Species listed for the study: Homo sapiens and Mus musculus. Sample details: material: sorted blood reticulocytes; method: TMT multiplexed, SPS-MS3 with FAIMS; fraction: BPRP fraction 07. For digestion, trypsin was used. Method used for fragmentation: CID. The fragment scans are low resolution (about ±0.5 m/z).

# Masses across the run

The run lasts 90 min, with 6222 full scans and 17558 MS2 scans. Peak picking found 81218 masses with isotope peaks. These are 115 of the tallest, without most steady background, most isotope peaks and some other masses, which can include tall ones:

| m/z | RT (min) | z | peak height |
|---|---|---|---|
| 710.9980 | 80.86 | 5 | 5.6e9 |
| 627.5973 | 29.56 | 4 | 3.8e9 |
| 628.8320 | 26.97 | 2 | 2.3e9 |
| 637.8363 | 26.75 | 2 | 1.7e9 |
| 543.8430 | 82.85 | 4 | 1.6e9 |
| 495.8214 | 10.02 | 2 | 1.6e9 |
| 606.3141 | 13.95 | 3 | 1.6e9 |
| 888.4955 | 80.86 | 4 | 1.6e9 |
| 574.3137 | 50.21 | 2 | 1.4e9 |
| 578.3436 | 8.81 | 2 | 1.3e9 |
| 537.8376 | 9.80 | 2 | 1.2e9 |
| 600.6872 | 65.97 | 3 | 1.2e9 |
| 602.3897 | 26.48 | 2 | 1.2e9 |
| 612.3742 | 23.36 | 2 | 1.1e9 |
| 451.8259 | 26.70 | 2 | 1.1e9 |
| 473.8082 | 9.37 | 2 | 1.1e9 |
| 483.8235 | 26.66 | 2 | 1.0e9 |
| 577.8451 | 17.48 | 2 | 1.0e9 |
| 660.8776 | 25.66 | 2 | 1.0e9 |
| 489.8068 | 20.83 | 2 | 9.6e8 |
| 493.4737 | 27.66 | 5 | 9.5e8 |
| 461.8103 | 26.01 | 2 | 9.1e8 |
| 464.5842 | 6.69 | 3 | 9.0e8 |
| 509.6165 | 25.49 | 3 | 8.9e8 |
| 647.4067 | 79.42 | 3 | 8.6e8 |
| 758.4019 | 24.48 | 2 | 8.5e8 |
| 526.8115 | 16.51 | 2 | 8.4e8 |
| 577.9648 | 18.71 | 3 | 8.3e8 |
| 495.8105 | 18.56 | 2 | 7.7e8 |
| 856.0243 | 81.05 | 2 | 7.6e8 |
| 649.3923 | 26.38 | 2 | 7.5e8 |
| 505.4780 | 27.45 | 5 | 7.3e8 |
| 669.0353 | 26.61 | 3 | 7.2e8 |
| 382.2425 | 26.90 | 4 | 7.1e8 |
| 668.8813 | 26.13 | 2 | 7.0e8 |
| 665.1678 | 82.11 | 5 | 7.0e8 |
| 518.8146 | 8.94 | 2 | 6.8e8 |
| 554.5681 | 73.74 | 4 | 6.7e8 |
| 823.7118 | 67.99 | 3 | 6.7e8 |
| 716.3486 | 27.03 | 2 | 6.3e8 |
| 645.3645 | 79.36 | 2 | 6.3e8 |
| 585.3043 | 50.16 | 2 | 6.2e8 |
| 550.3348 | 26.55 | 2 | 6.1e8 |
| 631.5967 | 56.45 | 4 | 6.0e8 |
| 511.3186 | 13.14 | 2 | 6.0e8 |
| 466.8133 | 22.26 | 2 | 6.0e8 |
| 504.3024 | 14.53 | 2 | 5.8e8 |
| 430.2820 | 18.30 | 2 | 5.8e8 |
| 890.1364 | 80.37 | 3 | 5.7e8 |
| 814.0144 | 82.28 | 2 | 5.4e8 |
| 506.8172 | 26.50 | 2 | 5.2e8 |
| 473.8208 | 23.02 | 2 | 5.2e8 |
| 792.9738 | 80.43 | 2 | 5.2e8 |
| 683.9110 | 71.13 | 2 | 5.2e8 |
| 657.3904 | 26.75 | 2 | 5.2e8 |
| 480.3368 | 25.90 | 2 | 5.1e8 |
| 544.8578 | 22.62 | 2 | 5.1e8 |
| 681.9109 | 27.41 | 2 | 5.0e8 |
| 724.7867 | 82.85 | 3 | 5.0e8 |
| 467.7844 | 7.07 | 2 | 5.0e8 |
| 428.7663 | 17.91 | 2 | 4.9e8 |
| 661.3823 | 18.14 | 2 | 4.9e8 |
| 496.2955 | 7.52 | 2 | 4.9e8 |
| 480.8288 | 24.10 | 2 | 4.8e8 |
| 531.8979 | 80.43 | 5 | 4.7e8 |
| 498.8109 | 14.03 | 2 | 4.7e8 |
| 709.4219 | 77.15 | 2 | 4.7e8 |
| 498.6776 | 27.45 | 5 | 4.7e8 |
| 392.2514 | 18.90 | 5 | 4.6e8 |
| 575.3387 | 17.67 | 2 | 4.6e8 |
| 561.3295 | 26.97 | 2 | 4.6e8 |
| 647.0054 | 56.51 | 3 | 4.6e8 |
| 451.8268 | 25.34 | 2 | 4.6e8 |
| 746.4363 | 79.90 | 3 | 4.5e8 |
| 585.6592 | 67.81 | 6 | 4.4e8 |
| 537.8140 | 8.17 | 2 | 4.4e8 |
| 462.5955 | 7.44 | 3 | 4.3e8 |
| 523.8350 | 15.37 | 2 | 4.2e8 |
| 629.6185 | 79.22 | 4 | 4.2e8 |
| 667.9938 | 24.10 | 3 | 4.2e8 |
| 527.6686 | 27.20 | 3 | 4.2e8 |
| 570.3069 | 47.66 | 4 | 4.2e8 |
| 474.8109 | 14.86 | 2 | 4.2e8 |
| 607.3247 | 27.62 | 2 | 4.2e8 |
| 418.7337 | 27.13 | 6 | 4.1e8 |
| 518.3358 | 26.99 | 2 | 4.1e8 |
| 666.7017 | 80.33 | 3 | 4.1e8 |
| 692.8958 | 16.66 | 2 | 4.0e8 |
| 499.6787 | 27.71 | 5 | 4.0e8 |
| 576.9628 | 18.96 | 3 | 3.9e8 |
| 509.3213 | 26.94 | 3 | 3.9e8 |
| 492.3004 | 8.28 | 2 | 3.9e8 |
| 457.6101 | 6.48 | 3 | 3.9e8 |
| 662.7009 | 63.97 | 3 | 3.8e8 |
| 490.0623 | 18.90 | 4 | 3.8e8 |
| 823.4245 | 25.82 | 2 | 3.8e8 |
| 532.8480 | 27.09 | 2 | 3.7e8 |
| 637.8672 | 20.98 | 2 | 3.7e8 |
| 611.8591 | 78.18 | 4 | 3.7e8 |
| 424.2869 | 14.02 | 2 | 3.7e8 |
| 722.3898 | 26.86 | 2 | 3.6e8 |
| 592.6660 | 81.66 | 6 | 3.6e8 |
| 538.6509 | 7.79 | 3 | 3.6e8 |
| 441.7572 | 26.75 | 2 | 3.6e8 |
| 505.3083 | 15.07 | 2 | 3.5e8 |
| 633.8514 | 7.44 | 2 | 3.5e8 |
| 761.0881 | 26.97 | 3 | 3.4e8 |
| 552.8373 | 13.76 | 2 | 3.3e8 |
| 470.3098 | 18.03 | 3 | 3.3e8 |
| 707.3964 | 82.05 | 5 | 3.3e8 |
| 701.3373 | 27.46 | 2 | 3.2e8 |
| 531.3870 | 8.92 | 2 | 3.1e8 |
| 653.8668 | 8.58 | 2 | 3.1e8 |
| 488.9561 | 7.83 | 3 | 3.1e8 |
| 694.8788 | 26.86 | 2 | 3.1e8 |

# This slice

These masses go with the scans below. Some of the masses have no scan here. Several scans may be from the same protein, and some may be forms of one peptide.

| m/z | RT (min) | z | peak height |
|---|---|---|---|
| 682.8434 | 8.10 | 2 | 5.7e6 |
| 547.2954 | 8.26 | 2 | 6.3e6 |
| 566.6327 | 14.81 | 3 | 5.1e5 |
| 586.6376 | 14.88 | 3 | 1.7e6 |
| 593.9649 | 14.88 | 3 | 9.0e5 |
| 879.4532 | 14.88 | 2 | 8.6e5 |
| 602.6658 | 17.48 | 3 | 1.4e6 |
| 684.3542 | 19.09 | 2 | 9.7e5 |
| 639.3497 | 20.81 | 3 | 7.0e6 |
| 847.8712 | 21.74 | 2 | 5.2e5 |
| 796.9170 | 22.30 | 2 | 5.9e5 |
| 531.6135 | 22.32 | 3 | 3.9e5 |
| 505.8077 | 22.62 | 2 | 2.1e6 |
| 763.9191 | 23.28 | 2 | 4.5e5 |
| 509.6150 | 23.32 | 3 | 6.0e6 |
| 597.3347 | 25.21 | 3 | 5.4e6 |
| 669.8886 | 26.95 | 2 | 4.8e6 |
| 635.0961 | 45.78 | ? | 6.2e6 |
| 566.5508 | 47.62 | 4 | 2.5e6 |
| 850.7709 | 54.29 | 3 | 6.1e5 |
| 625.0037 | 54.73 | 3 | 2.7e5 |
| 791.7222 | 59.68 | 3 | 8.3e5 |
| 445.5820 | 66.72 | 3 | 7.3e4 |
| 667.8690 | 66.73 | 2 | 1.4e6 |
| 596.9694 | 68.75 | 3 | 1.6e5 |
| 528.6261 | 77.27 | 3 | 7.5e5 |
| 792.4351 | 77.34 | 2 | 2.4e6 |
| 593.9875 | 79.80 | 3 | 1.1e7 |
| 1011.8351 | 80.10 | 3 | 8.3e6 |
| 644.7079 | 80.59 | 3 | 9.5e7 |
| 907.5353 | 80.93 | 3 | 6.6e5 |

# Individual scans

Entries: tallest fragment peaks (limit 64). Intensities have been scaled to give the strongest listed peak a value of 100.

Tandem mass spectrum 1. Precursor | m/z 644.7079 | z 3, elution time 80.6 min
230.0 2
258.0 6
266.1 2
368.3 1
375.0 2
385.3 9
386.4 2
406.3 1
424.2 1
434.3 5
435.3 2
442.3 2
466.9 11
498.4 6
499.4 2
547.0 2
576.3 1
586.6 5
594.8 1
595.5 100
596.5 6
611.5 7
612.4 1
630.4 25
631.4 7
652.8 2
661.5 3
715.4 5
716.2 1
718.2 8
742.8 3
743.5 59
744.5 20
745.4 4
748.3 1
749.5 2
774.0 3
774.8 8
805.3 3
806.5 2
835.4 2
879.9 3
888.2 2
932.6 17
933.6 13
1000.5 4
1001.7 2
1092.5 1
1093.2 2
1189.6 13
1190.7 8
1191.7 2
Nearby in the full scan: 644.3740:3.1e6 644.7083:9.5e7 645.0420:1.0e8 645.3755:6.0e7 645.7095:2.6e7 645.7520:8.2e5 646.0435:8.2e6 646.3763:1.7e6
What it could be:
1. (+229.16)-GFPVIPC(+57.02)PSHIIPIR | high
Protein: 5-aminolevulinate synthase, erythroid-specific, mitochondrial (Alas2, P08680)
Interpreted peaks:
y6²⁺ 375.0
y3 385.3
y3 13C 386.4
b2 434.3
b2 13C 435.3
y8²⁺ 466.9
y4 498.4
y4 13C 499.4
y10²⁺ 595.5
y5 611.5
b4 630.4
b4 13C 631.4
b10²⁺ 661.5
b11²⁺ 718.2
b5 743.5
b5 13C 744.5
y8 932.6
y8 13C 933.6
b7 1000.5
y10 1189.6
y10 13C 1190.7

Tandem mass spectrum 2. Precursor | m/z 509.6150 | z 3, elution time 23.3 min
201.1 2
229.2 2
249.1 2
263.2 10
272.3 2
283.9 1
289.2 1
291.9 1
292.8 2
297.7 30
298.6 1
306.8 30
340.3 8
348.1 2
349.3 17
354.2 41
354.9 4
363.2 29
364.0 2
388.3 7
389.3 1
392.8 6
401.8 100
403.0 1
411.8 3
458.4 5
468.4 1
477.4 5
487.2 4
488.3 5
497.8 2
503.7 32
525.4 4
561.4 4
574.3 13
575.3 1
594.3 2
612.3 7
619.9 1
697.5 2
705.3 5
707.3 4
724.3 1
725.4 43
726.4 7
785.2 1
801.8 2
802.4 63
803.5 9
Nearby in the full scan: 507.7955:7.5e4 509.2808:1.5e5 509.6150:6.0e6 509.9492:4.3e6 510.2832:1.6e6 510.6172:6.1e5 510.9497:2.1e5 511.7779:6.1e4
What it could be:
1. (+229.16)-SAHSLPMSVVNR | high
Protein: Ferrochelatase, mitochondrial (Fech, P22315)
Interpreted peaks:
b3²⁺ 263.2
b4-H2O²⁺ 297.7
b4²⁺ 306.8
b5²⁺ 363.2
y7-H2O²⁺ 392.8
y7²⁺ 401.8
b6²⁺ 411.8
y8²⁺ 458.4
b7²⁺ 477.4
y4 487.2
p-H2O³⁺ 503.7
b3 525.4
y5 574.3
y5 13C 575.3
b4-H2O 594.3
b4 612.3
y6 705.3
b5 725.4
b5 13C 726.4
y7 802.4
y7 13C 803.5

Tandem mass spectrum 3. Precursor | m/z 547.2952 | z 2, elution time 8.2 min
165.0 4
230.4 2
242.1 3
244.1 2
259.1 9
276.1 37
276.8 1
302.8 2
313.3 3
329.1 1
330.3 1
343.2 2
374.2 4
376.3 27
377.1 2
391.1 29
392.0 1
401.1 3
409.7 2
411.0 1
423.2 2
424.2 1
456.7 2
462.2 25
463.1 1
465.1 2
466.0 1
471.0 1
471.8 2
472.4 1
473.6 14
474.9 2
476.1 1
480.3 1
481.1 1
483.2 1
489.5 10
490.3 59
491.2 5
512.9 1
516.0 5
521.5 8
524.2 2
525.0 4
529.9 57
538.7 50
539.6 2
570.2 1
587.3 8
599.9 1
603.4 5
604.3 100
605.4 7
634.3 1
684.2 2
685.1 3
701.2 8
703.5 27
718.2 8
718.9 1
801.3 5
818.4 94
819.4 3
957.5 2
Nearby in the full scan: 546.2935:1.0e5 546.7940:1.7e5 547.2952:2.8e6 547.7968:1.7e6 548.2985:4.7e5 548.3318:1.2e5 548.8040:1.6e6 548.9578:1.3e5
What it could be:
1. FQDVNNK(+229.16) | high
Protein: Monocarboxylate transporter 10 (Slc16a10, Q3U9N9)
Interpreted peaks:
b2-NH3 259.1
b2 276.1
b3-NH3 374.2
y1 376.3
y1 13C 377.1
b3 391.1
b3 13C 392.0
a4 462.2
y6²⁺ 473.6
y2 490.3
y2 13C 491.2
y3-NH3 or b5-NH3 587.3
y3 604.3
y3 13C 605.4
b6-NH3 701.2
y4 703.5
b6 718.2
y5-NH3 801.3
y5 818.4
y5 13C 819.4

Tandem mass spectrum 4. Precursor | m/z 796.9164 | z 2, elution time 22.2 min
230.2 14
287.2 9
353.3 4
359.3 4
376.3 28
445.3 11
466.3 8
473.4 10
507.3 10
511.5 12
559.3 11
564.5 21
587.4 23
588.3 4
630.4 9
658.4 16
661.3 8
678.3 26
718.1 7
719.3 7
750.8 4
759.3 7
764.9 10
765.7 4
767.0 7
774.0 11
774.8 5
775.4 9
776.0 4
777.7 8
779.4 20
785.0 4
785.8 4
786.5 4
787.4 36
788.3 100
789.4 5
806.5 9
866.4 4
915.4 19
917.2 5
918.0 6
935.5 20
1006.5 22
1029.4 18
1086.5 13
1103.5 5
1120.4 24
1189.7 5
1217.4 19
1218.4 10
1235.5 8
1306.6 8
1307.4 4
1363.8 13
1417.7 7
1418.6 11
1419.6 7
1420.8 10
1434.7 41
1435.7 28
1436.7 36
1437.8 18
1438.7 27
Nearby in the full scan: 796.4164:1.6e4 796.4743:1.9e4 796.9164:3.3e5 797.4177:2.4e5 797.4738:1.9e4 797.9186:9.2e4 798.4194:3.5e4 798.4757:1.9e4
What it could be:
1. (+229.16)-GWNAEQNGMK(+229.16) | high
Protein: Tudor domain-containing protein 3 (Tdrd3, Q91W18)
Interpreted peaks:
b1 287.2
y1-NH3 359.3
y1 376.3
a2 445.3
b2 473.4
y2 507.3
a3 559.3
y3 564.5
b3 587.4
b3 13C 588.3
a4 630.4
b4 658.4
y4-NH3 661.3
y4 678.3
a5 759.3
b5 787.4
p-H2O²⁺ 788.3
y5 806.5
b6 915.4
y6 935.5
y7 1006.5
b7 1029.4
b8 1086.5
y8-NH3 1103.5
y8 1120.4
b9 1217.4
b9 13C 1218.4
y9 1306.6

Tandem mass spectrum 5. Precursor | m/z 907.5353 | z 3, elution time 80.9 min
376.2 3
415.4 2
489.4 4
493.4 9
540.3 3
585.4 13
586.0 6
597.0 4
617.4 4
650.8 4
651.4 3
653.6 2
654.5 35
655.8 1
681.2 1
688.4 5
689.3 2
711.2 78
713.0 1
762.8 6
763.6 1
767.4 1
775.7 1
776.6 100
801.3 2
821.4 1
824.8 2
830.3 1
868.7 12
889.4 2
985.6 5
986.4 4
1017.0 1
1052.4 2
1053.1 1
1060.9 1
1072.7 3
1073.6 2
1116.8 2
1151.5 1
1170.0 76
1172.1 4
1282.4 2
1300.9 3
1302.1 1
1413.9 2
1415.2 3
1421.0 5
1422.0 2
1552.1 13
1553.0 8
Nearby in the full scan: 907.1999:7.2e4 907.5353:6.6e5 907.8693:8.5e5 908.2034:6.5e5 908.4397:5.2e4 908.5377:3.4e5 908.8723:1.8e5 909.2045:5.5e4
What it could be:
1. (+229.16)-K(+229.16)LESYLDLMPSPSLAQLK(+229.16) | high
Protein: HAUS augmin-like complex subunit 1 (Haus1, Q8BHX1)
Interpreted peaks:
y1 376.2
b3²⁺ 415.4
y2 489.4
y7²⁺ 493.4
b5²⁺ 540.3
y9²⁺ 585.4
b6²⁺ 597.0
y3 617.4
y10²⁺ 650.8
b7²⁺ 654.5
y4 688.4
y4 13C 689.3
b8²⁺ 711.2
b9²⁺ 776.6
b11²⁺ 868.7
y7 985.6
y7 13C 986.4
y8 1072.7
y8 13C 1073.6
y9 1170.0
y10 1300.9
y10 13C 1302.1
y11 1413.9
b8 1421.0
b8 13C 1422.0
b9 1552.1
b9 13C 1553.0

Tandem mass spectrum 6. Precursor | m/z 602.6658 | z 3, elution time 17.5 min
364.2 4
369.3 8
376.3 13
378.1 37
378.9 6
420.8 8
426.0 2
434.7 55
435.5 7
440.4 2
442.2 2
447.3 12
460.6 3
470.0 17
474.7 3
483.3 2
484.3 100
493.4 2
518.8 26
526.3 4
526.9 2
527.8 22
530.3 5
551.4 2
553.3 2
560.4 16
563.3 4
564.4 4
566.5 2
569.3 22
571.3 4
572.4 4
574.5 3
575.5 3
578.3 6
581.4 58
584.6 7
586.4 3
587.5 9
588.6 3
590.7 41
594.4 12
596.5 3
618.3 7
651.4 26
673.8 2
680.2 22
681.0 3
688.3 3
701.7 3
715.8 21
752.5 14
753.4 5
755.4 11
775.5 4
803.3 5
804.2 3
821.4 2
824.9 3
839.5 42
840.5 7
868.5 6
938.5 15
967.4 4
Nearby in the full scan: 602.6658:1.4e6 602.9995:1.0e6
What it could be:
1. (+229.16)-TEASHLVSTGM(+15.99)AK(+229.16) | high
Protein: Uncharacterized protein (Apol8, Q8BZ78)
Interpreted peaks:
y1 376.3
b5²⁺ 378.1
b6²⁺ 434.7
y2 447.3
y7²⁺ 470.0
b7²⁺ 484.3
b8-H2O²⁺ 518.8
b8²⁺ 527.8
b9-H2O²⁺ 569.3
y3 594.4
b4 618.3
y4 651.4
b11²⁺ 680.2
b12²⁺ 715.8
y5 752.5
y5 13C 753.4
b5 755.4
y6 839.5
y6 13C 840.5
b6 868.5
y7 938.5

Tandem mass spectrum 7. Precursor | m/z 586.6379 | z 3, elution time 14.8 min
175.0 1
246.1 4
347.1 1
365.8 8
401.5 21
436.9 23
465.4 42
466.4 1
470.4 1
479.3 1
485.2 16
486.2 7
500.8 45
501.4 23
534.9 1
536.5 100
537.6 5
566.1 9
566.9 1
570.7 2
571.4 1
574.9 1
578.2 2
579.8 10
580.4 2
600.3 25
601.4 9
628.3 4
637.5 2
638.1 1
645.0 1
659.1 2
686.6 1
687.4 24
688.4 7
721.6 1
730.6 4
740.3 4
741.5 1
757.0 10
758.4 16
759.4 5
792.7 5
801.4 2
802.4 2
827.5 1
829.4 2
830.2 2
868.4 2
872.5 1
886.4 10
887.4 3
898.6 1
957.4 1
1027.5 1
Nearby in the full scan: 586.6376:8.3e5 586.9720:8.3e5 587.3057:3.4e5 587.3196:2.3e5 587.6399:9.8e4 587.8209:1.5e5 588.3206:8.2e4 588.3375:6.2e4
What it could be:
1. (+229.16)-SEAAAAAAGAASDPAAAR | high
Protein: N-alpha-acetyltransferase 30 (Naa30, Q8CES0)
Interpreted peaks:
y2 246.1
b6²⁺ 365.8
b7²⁺ 401.5
b8²⁺ 436.9
b9²⁺ 465.4
y5 485.2
y5 13C 486.2
b10²⁺ 500.8
b11²⁺ 536.5
b12-H2O²⁺ 570.7
b12²⁺ 579.8
y6 600.3
y6 13C 601.4
b13-H2O²⁺ 628.3
y7 687.4
y7 13C 688.4
y8-H2O 740.3
y8-H2O 13C 741.5
b16²⁺ 757.0
y8 758.4
y8 13C 759.4
b7 801.4
y9 829.4
y10-H2O 868.4
y10 886.4
y10 13C 887.4

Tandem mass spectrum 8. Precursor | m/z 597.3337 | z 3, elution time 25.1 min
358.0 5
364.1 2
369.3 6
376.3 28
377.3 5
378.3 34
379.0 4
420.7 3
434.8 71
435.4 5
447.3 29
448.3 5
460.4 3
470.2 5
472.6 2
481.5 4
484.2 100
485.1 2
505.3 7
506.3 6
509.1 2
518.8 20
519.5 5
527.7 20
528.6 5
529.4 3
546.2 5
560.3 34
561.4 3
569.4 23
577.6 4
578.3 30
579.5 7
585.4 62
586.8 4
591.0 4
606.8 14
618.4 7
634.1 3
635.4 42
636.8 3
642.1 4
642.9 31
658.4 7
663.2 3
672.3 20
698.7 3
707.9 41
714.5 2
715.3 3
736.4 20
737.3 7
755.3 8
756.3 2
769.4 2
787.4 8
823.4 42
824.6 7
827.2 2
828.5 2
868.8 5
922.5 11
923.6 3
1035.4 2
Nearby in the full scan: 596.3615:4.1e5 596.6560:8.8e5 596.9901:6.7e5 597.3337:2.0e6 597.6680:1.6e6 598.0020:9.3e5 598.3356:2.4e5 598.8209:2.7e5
Compared with scan 6, this peptide measures about 16.00 Da lighter. Recurring here: that scan's b5, b5²⁺, b6²⁺, b7²⁺, b8²⁺, y1 and y2. Moved by the same mass, divided by the ion's charge: scan 6's b11²⁺ to 672.3, b12²⁺ to 707.9, y3 to 578.3, y4 to 635.4, y5 to 736.4.
What it could be:
1. (+229.16)-TEASHLVSTGMAK(+229.16) | high
Protein: Uncharacterized protein (Apol8, Q8BZ78)
Interpreted peaks:
y1 376.3
y1 13C 377.3
b5²⁺ 378.3
b6²⁺ 434.8
y2 447.3
y2 13C 448.3
b7²⁺ 484.2
y8²⁺ or b8-H2O²⁺ 518.8
b8²⁺ 527.7
y3-H2O 560.3
b9-H2O²⁺ 569.4
y3 578.3
y3 13C 579.5
y9²⁺ 586.8
b10²⁺ 606.8
y4 635.4
b11²⁺ 672.3
b12²⁺ 707.9
y5 736.4
b5 755.3
b5 13C 756.3
y6 823.4
y6 13C 824.6
y7 922.5
y7 13C 923.6

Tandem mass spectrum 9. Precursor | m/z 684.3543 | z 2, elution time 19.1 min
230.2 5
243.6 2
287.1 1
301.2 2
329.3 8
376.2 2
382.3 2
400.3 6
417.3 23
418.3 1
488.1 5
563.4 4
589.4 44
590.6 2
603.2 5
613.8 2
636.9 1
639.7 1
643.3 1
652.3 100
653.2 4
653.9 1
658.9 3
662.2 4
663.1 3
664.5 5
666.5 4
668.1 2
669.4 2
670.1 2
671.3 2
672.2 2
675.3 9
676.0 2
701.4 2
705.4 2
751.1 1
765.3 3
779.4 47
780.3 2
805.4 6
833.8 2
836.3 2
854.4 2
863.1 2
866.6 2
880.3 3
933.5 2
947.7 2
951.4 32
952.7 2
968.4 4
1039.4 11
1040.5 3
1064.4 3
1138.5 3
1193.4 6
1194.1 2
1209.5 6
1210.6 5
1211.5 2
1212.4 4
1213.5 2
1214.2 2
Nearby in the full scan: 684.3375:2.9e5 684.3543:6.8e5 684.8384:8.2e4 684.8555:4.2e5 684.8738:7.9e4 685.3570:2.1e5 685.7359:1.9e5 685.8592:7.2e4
What it could be:
1. (+229.16)-VAYTDGDLER | high
Protein: Multifunctional protein CAD (Cad, B2RQC6)
Interpreted peaks:
a1 301.2
b1 329.3
b2-H2O 382.3
y3 417.3
y3 13C 418.3
b3 563.4
y5 589.4
b4 664.5
p-H2O²⁺ 675.3
b5 779.4
b5 13C 780.3
y7 805.4
b6 836.3
b7-H2O 933.5
b7 951.4
y8 968.4
y9 1039.4
y9 13C 1040.5
b8 1064.4
b9 1193.4

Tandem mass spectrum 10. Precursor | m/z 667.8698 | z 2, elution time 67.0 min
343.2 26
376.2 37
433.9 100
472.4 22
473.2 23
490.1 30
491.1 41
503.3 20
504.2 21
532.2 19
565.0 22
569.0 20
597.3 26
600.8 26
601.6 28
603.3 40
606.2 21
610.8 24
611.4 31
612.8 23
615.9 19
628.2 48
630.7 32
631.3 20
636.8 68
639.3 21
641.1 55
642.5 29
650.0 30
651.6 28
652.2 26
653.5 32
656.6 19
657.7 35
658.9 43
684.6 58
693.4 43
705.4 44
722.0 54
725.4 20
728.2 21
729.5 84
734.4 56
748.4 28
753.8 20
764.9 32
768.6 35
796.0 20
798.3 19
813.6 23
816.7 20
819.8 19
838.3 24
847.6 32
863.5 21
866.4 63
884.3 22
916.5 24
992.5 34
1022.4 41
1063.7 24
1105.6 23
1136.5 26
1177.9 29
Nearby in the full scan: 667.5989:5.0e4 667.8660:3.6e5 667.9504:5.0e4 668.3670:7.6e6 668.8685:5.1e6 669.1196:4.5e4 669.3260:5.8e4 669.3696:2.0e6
What it could be:
1. (+229.16)-LEEFPAFPR | fairly high
Protein: Sorting nexin-15 (Snx15, Q91WE1)
Interpreted peaks:
b1 343.2
b2 472.4
y4-NH3 473.2
y4 490.1
p-H2O²⁺ 658.9
y6 734.4
b4 748.4
y7 863.5
b6 916.5
y8 992.5
b7 1063.7

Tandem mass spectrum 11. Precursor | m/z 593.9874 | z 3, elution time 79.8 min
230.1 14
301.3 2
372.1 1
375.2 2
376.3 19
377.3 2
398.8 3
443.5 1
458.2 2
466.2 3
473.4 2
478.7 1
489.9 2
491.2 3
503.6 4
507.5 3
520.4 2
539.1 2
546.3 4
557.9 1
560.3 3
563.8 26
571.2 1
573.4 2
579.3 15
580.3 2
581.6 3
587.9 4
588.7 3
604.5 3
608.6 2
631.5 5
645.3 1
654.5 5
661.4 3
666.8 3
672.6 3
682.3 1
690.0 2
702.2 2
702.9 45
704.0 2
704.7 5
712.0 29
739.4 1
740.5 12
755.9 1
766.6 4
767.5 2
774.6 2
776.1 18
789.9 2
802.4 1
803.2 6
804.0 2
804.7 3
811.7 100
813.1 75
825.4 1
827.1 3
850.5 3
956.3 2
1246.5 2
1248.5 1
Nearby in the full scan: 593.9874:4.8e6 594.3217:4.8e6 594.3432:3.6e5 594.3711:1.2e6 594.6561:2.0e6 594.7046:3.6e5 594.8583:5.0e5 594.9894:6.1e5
What it could be: unidentified

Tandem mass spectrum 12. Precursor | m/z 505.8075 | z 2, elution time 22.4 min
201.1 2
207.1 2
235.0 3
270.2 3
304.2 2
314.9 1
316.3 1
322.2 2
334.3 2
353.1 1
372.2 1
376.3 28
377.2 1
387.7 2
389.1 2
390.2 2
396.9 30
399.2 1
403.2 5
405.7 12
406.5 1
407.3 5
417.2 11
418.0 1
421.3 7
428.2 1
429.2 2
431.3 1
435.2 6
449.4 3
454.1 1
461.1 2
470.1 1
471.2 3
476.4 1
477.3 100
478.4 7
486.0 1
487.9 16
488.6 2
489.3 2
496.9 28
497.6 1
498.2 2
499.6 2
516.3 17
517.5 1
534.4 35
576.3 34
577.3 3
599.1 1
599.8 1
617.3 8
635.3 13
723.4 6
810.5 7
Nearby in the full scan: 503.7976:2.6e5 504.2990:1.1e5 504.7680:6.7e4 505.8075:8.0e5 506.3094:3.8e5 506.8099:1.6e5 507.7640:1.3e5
What it could be:
1. LSSFVTK(+229.16) | high
Protein: Multifunctional protein CAD (Cad, B2RQC6) (or a close relative)
Interpreted peaks:
b3-H2O 270.2
y1 376.3
y1 13C 377.2
y5-H2O²⁺ 396.9
y5²⁺ 405.7
a4 407.3
b4-H2O 417.2
b4 435.2
y6²⁺ 449.4
y2 477.3
y2 13C 478.4
p-H2O²⁺ 496.9
b5-H2O 516.3
b5 534.4
y3 576.3
y3 13C 577.3
b6-H2O 617.3
b6 635.3
y4 723.4
y5 810.5

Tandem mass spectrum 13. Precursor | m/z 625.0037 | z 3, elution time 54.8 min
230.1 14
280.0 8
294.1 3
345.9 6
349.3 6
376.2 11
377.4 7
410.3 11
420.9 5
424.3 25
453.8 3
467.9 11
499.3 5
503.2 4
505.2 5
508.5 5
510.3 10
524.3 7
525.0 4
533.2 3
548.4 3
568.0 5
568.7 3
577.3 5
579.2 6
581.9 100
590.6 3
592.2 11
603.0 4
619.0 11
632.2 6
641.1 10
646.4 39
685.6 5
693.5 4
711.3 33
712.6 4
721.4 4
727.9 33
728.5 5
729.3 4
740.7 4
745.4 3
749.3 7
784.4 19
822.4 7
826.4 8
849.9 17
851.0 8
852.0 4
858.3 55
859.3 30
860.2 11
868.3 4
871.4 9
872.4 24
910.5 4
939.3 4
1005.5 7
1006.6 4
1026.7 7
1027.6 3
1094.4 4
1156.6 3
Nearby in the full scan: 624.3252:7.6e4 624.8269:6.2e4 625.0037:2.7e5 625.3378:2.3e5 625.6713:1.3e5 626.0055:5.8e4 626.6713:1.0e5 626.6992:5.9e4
What it could be:
1. (+229.16)-K(+229.16)MESIDEYIMR | high
Protein: Nucleolar and spindle-associated protein 1 (Nusap1, Q9ERH4)
Interpreted peaks:
b3²⁺ 424.3
b4²⁺ 467.9
b5²⁺ 524.3
b6²⁺ 581.9
p-H2O³⁺ 619.0
b7²⁺ 646.4
y5 711.3
b8²⁺ 727.9
b9²⁺ 784.4
y6 826.4
b10²⁺ 849.9
y8 1026.7
y8 13C 1027.6

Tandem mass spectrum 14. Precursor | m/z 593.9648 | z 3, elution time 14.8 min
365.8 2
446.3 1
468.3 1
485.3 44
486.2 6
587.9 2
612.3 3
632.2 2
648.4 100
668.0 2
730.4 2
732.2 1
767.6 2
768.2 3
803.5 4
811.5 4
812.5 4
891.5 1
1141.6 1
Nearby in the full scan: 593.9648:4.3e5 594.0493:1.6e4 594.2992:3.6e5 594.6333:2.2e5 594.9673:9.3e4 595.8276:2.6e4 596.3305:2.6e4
What it could be:
1. (+229.16)-SEAAAAAAGAASDPAAAR with a sodium ion in place of a proton (+21.982 Da); the site is not settled | low
Protein: N-alpha-acetyltransferase 30 (Naa30, Q8CES0), if the peptide is right
Interpreted peaks:
b2 446.3
y5 485.3
y5 13C 486.2
y15²⁺ 632.2
b13²⁺ 648.4
y16²⁺ 668.0
b6 730.4
b16²⁺ 768.2
b17²⁺ 803.5

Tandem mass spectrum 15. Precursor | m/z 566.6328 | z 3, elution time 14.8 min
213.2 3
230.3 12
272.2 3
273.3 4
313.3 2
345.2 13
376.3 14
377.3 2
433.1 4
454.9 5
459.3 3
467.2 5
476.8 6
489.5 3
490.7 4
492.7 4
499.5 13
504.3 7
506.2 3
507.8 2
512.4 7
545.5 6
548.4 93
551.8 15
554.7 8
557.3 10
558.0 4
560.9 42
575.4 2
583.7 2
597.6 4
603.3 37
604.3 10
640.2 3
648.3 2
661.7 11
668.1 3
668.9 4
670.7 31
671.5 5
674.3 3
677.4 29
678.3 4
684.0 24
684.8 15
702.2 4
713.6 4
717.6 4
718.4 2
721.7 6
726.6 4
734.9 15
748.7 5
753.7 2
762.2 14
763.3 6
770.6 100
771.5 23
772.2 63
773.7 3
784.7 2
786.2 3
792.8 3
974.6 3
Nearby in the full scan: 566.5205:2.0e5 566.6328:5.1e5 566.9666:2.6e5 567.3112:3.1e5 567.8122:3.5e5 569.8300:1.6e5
What it could be:
1. (+229.16)-DNTNVNADVQK(+229.16) plus a sodium ion in place of a proton (+21.982 Da), site not determined | fairly high
Protein: E3 ubiquitin-protein ligase MIB1 (Mib1, Q80SY4)
Interpreted peaks:
b2²⁺ 230.3
b1 345.2
y1 376.3
y1 13C 377.3
b2 459.3
y2 504.3
b8²⁺ 548.4
p-H2O³⁺ 560.9
y3 603.3
y3 13C 604.3
b10²⁺ 661.7
b4 674.3
y10²⁺ 677.4

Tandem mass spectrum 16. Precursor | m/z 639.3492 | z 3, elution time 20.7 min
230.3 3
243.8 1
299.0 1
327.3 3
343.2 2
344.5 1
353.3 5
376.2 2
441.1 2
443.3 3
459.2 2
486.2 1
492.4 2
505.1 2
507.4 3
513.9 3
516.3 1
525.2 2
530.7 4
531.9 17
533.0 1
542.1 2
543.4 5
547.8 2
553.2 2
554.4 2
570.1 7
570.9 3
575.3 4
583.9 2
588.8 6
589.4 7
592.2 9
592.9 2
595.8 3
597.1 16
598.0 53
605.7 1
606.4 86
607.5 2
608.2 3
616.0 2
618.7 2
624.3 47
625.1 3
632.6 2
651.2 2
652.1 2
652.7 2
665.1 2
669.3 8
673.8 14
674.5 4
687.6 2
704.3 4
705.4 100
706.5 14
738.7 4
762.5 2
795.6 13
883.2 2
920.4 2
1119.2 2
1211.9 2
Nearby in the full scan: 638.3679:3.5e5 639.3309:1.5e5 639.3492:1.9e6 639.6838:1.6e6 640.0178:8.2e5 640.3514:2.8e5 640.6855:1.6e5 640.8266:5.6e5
What it could be:
1. YYNEVGQK(+229.16)PTMK(+229.16) | high
Protein: Ferrochelatase, mitochondrial (Fech, P22315)
Interpreted peaks:
b2 327.3
y4²⁺ 353.3
y1 376.2
y2 507.4
y5²⁺ 531.9
b4 570.1
y6²⁺ 595.8
b8-H2O²⁺ 597.1
b8²⁺ 606.4
y3 608.2
y7²⁺ 624.3
b5-H2O 651.2
b5 669.3
y8²⁺ 673.8
y4 705.4
y4 13C 706.5
y9²⁺ 738.7
y10²⁺ 795.6

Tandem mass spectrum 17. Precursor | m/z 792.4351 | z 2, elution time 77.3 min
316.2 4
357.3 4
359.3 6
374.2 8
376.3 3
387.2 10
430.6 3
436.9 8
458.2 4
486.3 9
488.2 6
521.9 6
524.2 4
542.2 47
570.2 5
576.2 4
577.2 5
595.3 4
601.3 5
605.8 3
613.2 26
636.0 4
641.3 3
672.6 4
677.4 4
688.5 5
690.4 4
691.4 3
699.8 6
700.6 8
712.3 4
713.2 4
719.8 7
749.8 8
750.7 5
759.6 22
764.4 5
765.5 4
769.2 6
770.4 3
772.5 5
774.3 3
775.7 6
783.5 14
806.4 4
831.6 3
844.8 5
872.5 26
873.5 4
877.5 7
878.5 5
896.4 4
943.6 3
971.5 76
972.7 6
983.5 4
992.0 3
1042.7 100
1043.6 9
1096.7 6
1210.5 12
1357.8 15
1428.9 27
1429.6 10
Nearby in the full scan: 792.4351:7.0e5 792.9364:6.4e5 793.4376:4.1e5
What it could be:
1. (+229.16)-EELSALVAPAFAH | high
Protein: Multifunctional protein CAD (Cad, B2RQC6)
Interpreted peaks:
b1 359.3
y3 374.2
b2 488.2
y5-H2O 524.2
y5 542.2
y6-H2O 595.3
b3 601.3
y6 613.2
b4 688.5
y7 712.3
b5 759.6
p-H2O²⁺ 783.5
b6 872.5
b6 13C 873.5
y9 896.4
a7 943.6
b7 971.5
b7 13C 972.7
y10 983.5
b8 1042.7
b8 13C 1043.6
y11 1096.7
b10 1210.5
b11 1357.8
b12 1428.9

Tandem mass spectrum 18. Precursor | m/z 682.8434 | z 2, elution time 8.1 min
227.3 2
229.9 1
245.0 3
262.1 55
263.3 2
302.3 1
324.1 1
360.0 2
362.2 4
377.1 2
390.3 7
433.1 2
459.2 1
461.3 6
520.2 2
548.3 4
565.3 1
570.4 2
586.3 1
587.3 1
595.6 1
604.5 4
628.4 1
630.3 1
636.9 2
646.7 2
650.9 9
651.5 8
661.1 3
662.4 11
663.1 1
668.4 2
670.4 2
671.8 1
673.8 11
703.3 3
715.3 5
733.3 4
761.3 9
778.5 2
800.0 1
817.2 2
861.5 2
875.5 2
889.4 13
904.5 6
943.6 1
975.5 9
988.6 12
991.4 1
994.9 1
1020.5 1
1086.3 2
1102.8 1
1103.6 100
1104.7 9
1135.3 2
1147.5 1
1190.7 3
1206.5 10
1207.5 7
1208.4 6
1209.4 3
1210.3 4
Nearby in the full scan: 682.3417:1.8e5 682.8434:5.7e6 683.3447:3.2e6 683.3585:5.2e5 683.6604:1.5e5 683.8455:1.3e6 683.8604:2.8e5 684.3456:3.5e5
What it could be:
1. (+229.16)-C(+57.02)ASNVQVDSR | high
Protein: Tudor domain-containing protein 3 (Tdrd3, Q91W18)
Interpreted peaks:
y2-NH3 245.0
y2 262.1
a1 362.2
b1 390.3
b2 461.3
b3 548.3
y5 604.5
b4 662.4
p-H2O²⁺ 673.8
y6 703.3
a5 733.3
b5 761.3
b6 889.4
y8 904.5
y9 975.5
b7 988.6
b8 1103.6
b8 13C 1104.7
b9 1190.7

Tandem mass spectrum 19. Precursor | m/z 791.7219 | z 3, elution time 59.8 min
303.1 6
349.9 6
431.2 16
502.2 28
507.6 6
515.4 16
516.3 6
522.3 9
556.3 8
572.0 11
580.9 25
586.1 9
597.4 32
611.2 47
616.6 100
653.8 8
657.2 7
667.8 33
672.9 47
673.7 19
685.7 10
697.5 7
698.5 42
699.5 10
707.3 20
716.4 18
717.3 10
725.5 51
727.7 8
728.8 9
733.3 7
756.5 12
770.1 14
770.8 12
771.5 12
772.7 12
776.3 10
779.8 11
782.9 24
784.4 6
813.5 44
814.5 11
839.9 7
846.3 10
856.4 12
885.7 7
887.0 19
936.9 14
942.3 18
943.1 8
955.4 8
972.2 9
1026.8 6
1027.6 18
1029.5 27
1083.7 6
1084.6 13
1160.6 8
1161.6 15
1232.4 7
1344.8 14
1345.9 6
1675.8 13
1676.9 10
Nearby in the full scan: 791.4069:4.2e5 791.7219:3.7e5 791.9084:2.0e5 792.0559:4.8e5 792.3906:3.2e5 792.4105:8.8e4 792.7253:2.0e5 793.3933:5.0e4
What it could be:
1. (+229.16)-LGDEDSWQALSEDPVAQQR | high
Protein: Metallo-beta-lactamase domain-containing protein 1 (Mblac1, Q8BWY4)
Interpreted peaks:
y2 303.1
y6²⁺ 349.9
y3 431.2
y4 502.2
b3 or y9²⁺ 515.4
y10²⁺ 572.0
b8²⁺ 580.9
b9²⁺ 616.6
b10²⁺ 672.9
y6 698.5
y6 13C 699.5
b11-H2O²⁺ 707.3
b11²⁺ 716.4
y7 813.5
y7 13C 814.5
b6 846.3
y15-H2O²⁺ 856.4
b14²⁺ 887.0
b15²⁺ 936.9
y8 942.3
y8 13C 943.1
b16²⁺ 972.2
y9 1029.5
b8 1160.6
b10 1344.8
b10 13C 1345.9
b13 1675.8
b13 13C 1676.9

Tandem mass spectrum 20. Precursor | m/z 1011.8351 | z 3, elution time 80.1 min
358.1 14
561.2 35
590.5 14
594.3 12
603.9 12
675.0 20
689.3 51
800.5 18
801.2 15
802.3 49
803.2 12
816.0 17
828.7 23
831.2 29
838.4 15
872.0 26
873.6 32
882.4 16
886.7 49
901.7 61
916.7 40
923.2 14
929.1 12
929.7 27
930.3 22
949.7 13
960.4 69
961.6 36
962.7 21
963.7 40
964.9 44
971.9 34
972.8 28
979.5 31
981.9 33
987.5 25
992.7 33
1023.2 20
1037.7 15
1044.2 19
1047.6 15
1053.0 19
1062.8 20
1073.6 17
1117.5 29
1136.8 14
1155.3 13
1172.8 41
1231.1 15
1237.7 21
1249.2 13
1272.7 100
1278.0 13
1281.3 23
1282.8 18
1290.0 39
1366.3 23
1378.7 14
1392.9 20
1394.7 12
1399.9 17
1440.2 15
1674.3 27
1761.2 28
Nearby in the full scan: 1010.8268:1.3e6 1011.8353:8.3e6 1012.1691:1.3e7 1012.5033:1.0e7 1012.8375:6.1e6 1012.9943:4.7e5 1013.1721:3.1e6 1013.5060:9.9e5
What it could be:
1. (+229.16)-QLAEEEPMDTDQGSTVLSAIQSEVAR | high
Protein: Ubiquitin carboxyl-terminal hydrolase isozyme L5 (Uchl5, Q9WUP7)
Interpreted peaks:
y5 561.2
y6 689.3
b5 800.5
y7 802.3
y7 13C 803.2
b13-H2O²⁺ 828.7
y16²⁺ 831.2
b14-H2O²⁺ 872.0
y8 873.6
b6 929.7
y9 960.4
b16-H2O²⁺ 971.9
b17²⁺ 1037.7
y20-H2O²⁺ 1044.2
y20²⁺ 1053.0
y10 1073.6
y21²⁺ 1117.5
y11 1172.8
b9 1272.7
b24²⁺ 1394.7
y14-H2O 1399.9

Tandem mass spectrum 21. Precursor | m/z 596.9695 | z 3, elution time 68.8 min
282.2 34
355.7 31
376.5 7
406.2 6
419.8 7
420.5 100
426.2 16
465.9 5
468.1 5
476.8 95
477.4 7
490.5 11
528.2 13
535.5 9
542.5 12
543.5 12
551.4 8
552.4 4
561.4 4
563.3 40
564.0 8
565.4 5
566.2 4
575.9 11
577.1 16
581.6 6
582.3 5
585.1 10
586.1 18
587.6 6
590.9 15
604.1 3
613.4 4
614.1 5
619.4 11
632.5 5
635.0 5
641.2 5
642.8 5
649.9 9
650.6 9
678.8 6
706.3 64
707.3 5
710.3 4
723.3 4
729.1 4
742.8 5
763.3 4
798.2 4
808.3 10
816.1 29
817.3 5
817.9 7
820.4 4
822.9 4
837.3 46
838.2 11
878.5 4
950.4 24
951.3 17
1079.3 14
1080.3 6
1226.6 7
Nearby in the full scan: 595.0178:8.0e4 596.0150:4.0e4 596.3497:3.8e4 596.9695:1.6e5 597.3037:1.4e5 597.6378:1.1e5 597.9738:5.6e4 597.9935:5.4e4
What it could be:
1. (+229.16)-PVHFELMSEWER | high
Protein: 5-aminolevulinate synthase, erythroid-specific, mitochondrial (Alas2, P08680)
Interpreted peaks:
b3²⁺ 282.2
b4²⁺ 355.7
b5²⁺ 420.5
b2 426.2
b6²⁺ 476.8
b7²⁺ 542.5
b3 563.3
b8²⁺ 586.1
p-H2O³⁺ 590.9
y4 619.4
b9²⁺ 650.6
y5 706.3
y5 13C 707.3
b4 710.3
b11²⁺ 808.3
y6 837.3
y6 13C 838.2
y7 950.4
y7 13C 951.3
y8 1079.3
y8 13C 1080.3
y9 1226.6

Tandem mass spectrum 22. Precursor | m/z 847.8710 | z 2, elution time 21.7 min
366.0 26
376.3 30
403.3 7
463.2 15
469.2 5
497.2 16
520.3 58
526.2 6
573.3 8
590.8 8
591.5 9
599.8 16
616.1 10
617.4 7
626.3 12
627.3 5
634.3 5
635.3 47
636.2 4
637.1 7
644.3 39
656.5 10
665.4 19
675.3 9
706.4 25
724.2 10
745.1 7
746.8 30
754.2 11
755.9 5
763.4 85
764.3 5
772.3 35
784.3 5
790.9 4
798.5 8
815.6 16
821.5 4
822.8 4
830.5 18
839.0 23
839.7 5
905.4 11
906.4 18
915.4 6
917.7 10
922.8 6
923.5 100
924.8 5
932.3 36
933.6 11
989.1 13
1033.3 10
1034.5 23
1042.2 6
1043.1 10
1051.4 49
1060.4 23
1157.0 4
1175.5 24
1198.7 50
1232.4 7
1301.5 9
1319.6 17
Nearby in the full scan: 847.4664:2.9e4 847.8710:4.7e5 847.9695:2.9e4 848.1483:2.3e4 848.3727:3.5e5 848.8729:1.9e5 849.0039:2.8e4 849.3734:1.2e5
What it could be:
1. SDYMFQC(+57.02)GADGSK(+229.16) | high
Protein: Glutathione synthetase (Gss, P51855)
Interpreted peaks:
b3 366.0
y1 376.3
y2 463.2
a4 469.2
b4 497.2
y3 520.3
y8²⁺ 526.2
y9²⁺ 599.8
a5 616.1
y4-H2O 617.4
b5-H2O 626.3
b5-H2O 13C 627.3
y4 635.3
y4 13C 636.2
b5 644.3
y10-H2O²⁺ 656.5
y10²⁺ 665.4
y5 706.4
y11²⁺ 746.8
b6-H2O 754.2
y6 763.4
y6 13C 764.3
b6 772.3
p-H2O²⁺ 839.0
y7-H2O 905.4
y7-NH3 906.4
b7-NH3 915.4
y7 923.5
b7 932.3
y8-NH3 1034.5
y8 1051.4
b9 1060.4
b10 1175.5
y9 1198.7
b11 1232.4
b12-H2O 1301.5
b12 1319.6

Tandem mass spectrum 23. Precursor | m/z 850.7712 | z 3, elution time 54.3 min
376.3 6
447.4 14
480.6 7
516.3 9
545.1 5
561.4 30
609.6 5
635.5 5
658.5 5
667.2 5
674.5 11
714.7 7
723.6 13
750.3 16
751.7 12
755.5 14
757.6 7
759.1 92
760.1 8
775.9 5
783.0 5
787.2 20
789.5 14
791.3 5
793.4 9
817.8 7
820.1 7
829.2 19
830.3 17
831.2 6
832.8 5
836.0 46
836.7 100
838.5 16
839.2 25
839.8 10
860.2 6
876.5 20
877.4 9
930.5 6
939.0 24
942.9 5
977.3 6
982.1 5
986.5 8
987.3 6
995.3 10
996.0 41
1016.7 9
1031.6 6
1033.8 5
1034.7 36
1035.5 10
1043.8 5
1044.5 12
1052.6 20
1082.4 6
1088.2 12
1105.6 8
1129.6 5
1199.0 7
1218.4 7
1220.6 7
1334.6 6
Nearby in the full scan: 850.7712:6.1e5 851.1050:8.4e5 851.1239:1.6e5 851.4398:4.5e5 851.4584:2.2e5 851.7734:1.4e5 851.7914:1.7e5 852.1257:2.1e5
What it could be:
1. (+229.16)-LHFQFEGENNAGTSDLNAK(+229.16) | high
Protein: Poly(ADP-ribose) glycohydrolase (Parg, O88622)
Interpreted peaks:
y1 376.3
y2 447.4
b6²⁺ 516.3
y3 561.4
y4 674.5
b10²⁺ 723.6
b4 755.5
b11²⁺ 759.1
b12²⁺ 787.2
y5 789.5
b13-H2O²⁺ 829.2
y6 876.5
y6 13C 877.4
b15²⁺ 939.0
b16-H2O²⁺ 986.5
b16²⁺ 995.3
b6 1031.6
y8 1034.7
b17²⁺ 1052.6
b18²⁺ 1088.2
y9 1105.6

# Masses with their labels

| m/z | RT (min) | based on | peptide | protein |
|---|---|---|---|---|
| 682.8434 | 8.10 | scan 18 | (+229.16)-C(+57.02)ASNVQVDSR | Tdrd3 |
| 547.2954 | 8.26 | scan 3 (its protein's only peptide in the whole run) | FQDVNNK(+229.16) | Slc16a10 (rests on one peptide) |
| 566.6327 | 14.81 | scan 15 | (+229.16)-DNTNVNADVQK(+229.16) plus a sodium ion in place of a proton (+21.982 Da), site not determined | Mib1 |
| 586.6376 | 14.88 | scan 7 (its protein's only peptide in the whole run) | (+229.16)-SEAAAAAAGAASDPAAAR | Naa30 (rests on one peptide) |
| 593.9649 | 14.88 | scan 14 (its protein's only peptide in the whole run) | (+229.16)-SEAAAAAAGAASDPAAAR plus a sodium ion in place of a proton (+21.982 Da), site not determined (only a guess) | Naa30, if the peptide is right (rests on one peptide) |
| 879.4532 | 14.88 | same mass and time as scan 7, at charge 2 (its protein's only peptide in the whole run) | (+229.16)-SEAAAAAAGAASDPAAAR | Naa30 (rests on one peptide) |
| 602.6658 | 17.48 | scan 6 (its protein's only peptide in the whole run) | (+229.16)-TEASHLVSTGM(+15.99)AK(+229.16) | Apol8 (rests on one peptide) |
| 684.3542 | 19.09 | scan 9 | (+229.16)-VAYTDGDLER | Cad |
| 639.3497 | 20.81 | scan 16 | YYNEVGQK(+229.16)PTMK(+229.16) | Fech |
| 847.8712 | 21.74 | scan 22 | SDYMFQC(+57.02)GADGSK(+229.16) | Gss |
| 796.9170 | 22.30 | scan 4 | (+229.16)-GWNAEQNGMK(+229.16) | Tdrd3 |
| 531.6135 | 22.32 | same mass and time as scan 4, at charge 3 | (+229.16)-GWNAEQNGMK(+229.16) | Tdrd3 |
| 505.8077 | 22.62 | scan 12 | LSSFVTK(+229.16) | Cad (or a close relative) |
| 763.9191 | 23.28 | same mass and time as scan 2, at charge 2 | (+229.16)-SAHSLPMSVVNR | Fech |
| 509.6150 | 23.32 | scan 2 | (+229.16)-SAHSLPMSVVNR | Fech |
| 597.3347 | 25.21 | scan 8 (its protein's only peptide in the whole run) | (+229.16)-TEASHLVSTGMAK(+229.16) | Apol8 (rests on one peptide) |
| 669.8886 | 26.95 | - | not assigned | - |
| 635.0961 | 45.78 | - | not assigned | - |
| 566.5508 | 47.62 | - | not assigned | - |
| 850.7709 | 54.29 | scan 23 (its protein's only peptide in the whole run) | (+229.16)-LHFQFEGENNAGTSDLNAK(+229.16) | Parg (rests on one peptide) |
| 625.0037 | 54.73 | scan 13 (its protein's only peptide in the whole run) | (+229.16)-K(+229.16)MESIDEYIMR | Nusap1 (rests on one peptide) |
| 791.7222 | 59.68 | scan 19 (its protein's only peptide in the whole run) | (+229.16)-LGDEDSWQALSEDPVAQQR | Mblac1 (rests on one peptide) |
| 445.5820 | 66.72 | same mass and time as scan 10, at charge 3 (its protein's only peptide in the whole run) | (+229.16)-LEEFPAFPR | Snx15 (rests on one peptide) |
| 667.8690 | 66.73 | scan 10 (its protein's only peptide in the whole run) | (+229.16)-LEEFPAFPR | Snx15 (rests on one peptide) |
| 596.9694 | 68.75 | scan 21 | (+229.16)-PVHFELMSEWER | Alas2 |
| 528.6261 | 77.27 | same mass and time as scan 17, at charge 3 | (+229.16)-EELSALVAPAFAH | Cad |
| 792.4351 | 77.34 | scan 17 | (+229.16)-EELSALVAPAFAH | Cad |
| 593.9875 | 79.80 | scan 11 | not assigned | - |
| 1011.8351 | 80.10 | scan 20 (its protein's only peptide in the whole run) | (+229.16)-QLAEEEPMDTDQGSTVLSAIQSEVAR | Uchl5 (rests on one peptide) |
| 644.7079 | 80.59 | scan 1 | (+229.16)-GFPVIPC(+57.02)PSHIIPIR | Alas2 |
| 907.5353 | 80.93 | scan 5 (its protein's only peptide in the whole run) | (+229.16)-K(+229.16)LESYLDLMPSPSLAQLK(+229.16) | Haus1 (rests on one peptide) |

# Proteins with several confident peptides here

- Scans 1 and 21: 2 peptides of 5-aminolevulinate synthase, erythroid-specific, mitochondrial (Alas2, P08680). These scans cover residues 465-479 and 561-572 of its 587 residues.
- Scans 2 and 16: 2 peptides of Ferrochelatase, mitochondrial (Fech, P22315). These scans cover residues 208-219 and 260-271 of its 422 residues.
- Scans 4 and 18: 2 peptides of Tudor domain-containing protein 3 (Tdrd3, Q91W18). These scans cover residues 191-200 and 396-405 of its 743 residues.
- Scans 9, 12 and 17: 3 peptides of Multifunctional protein CAD (Cad, B2RQC6). These scans cover residues 572-584, 1100-1109 and 1405-1411 of its 2225 residues. 1 of the peptides could also come from a close relative.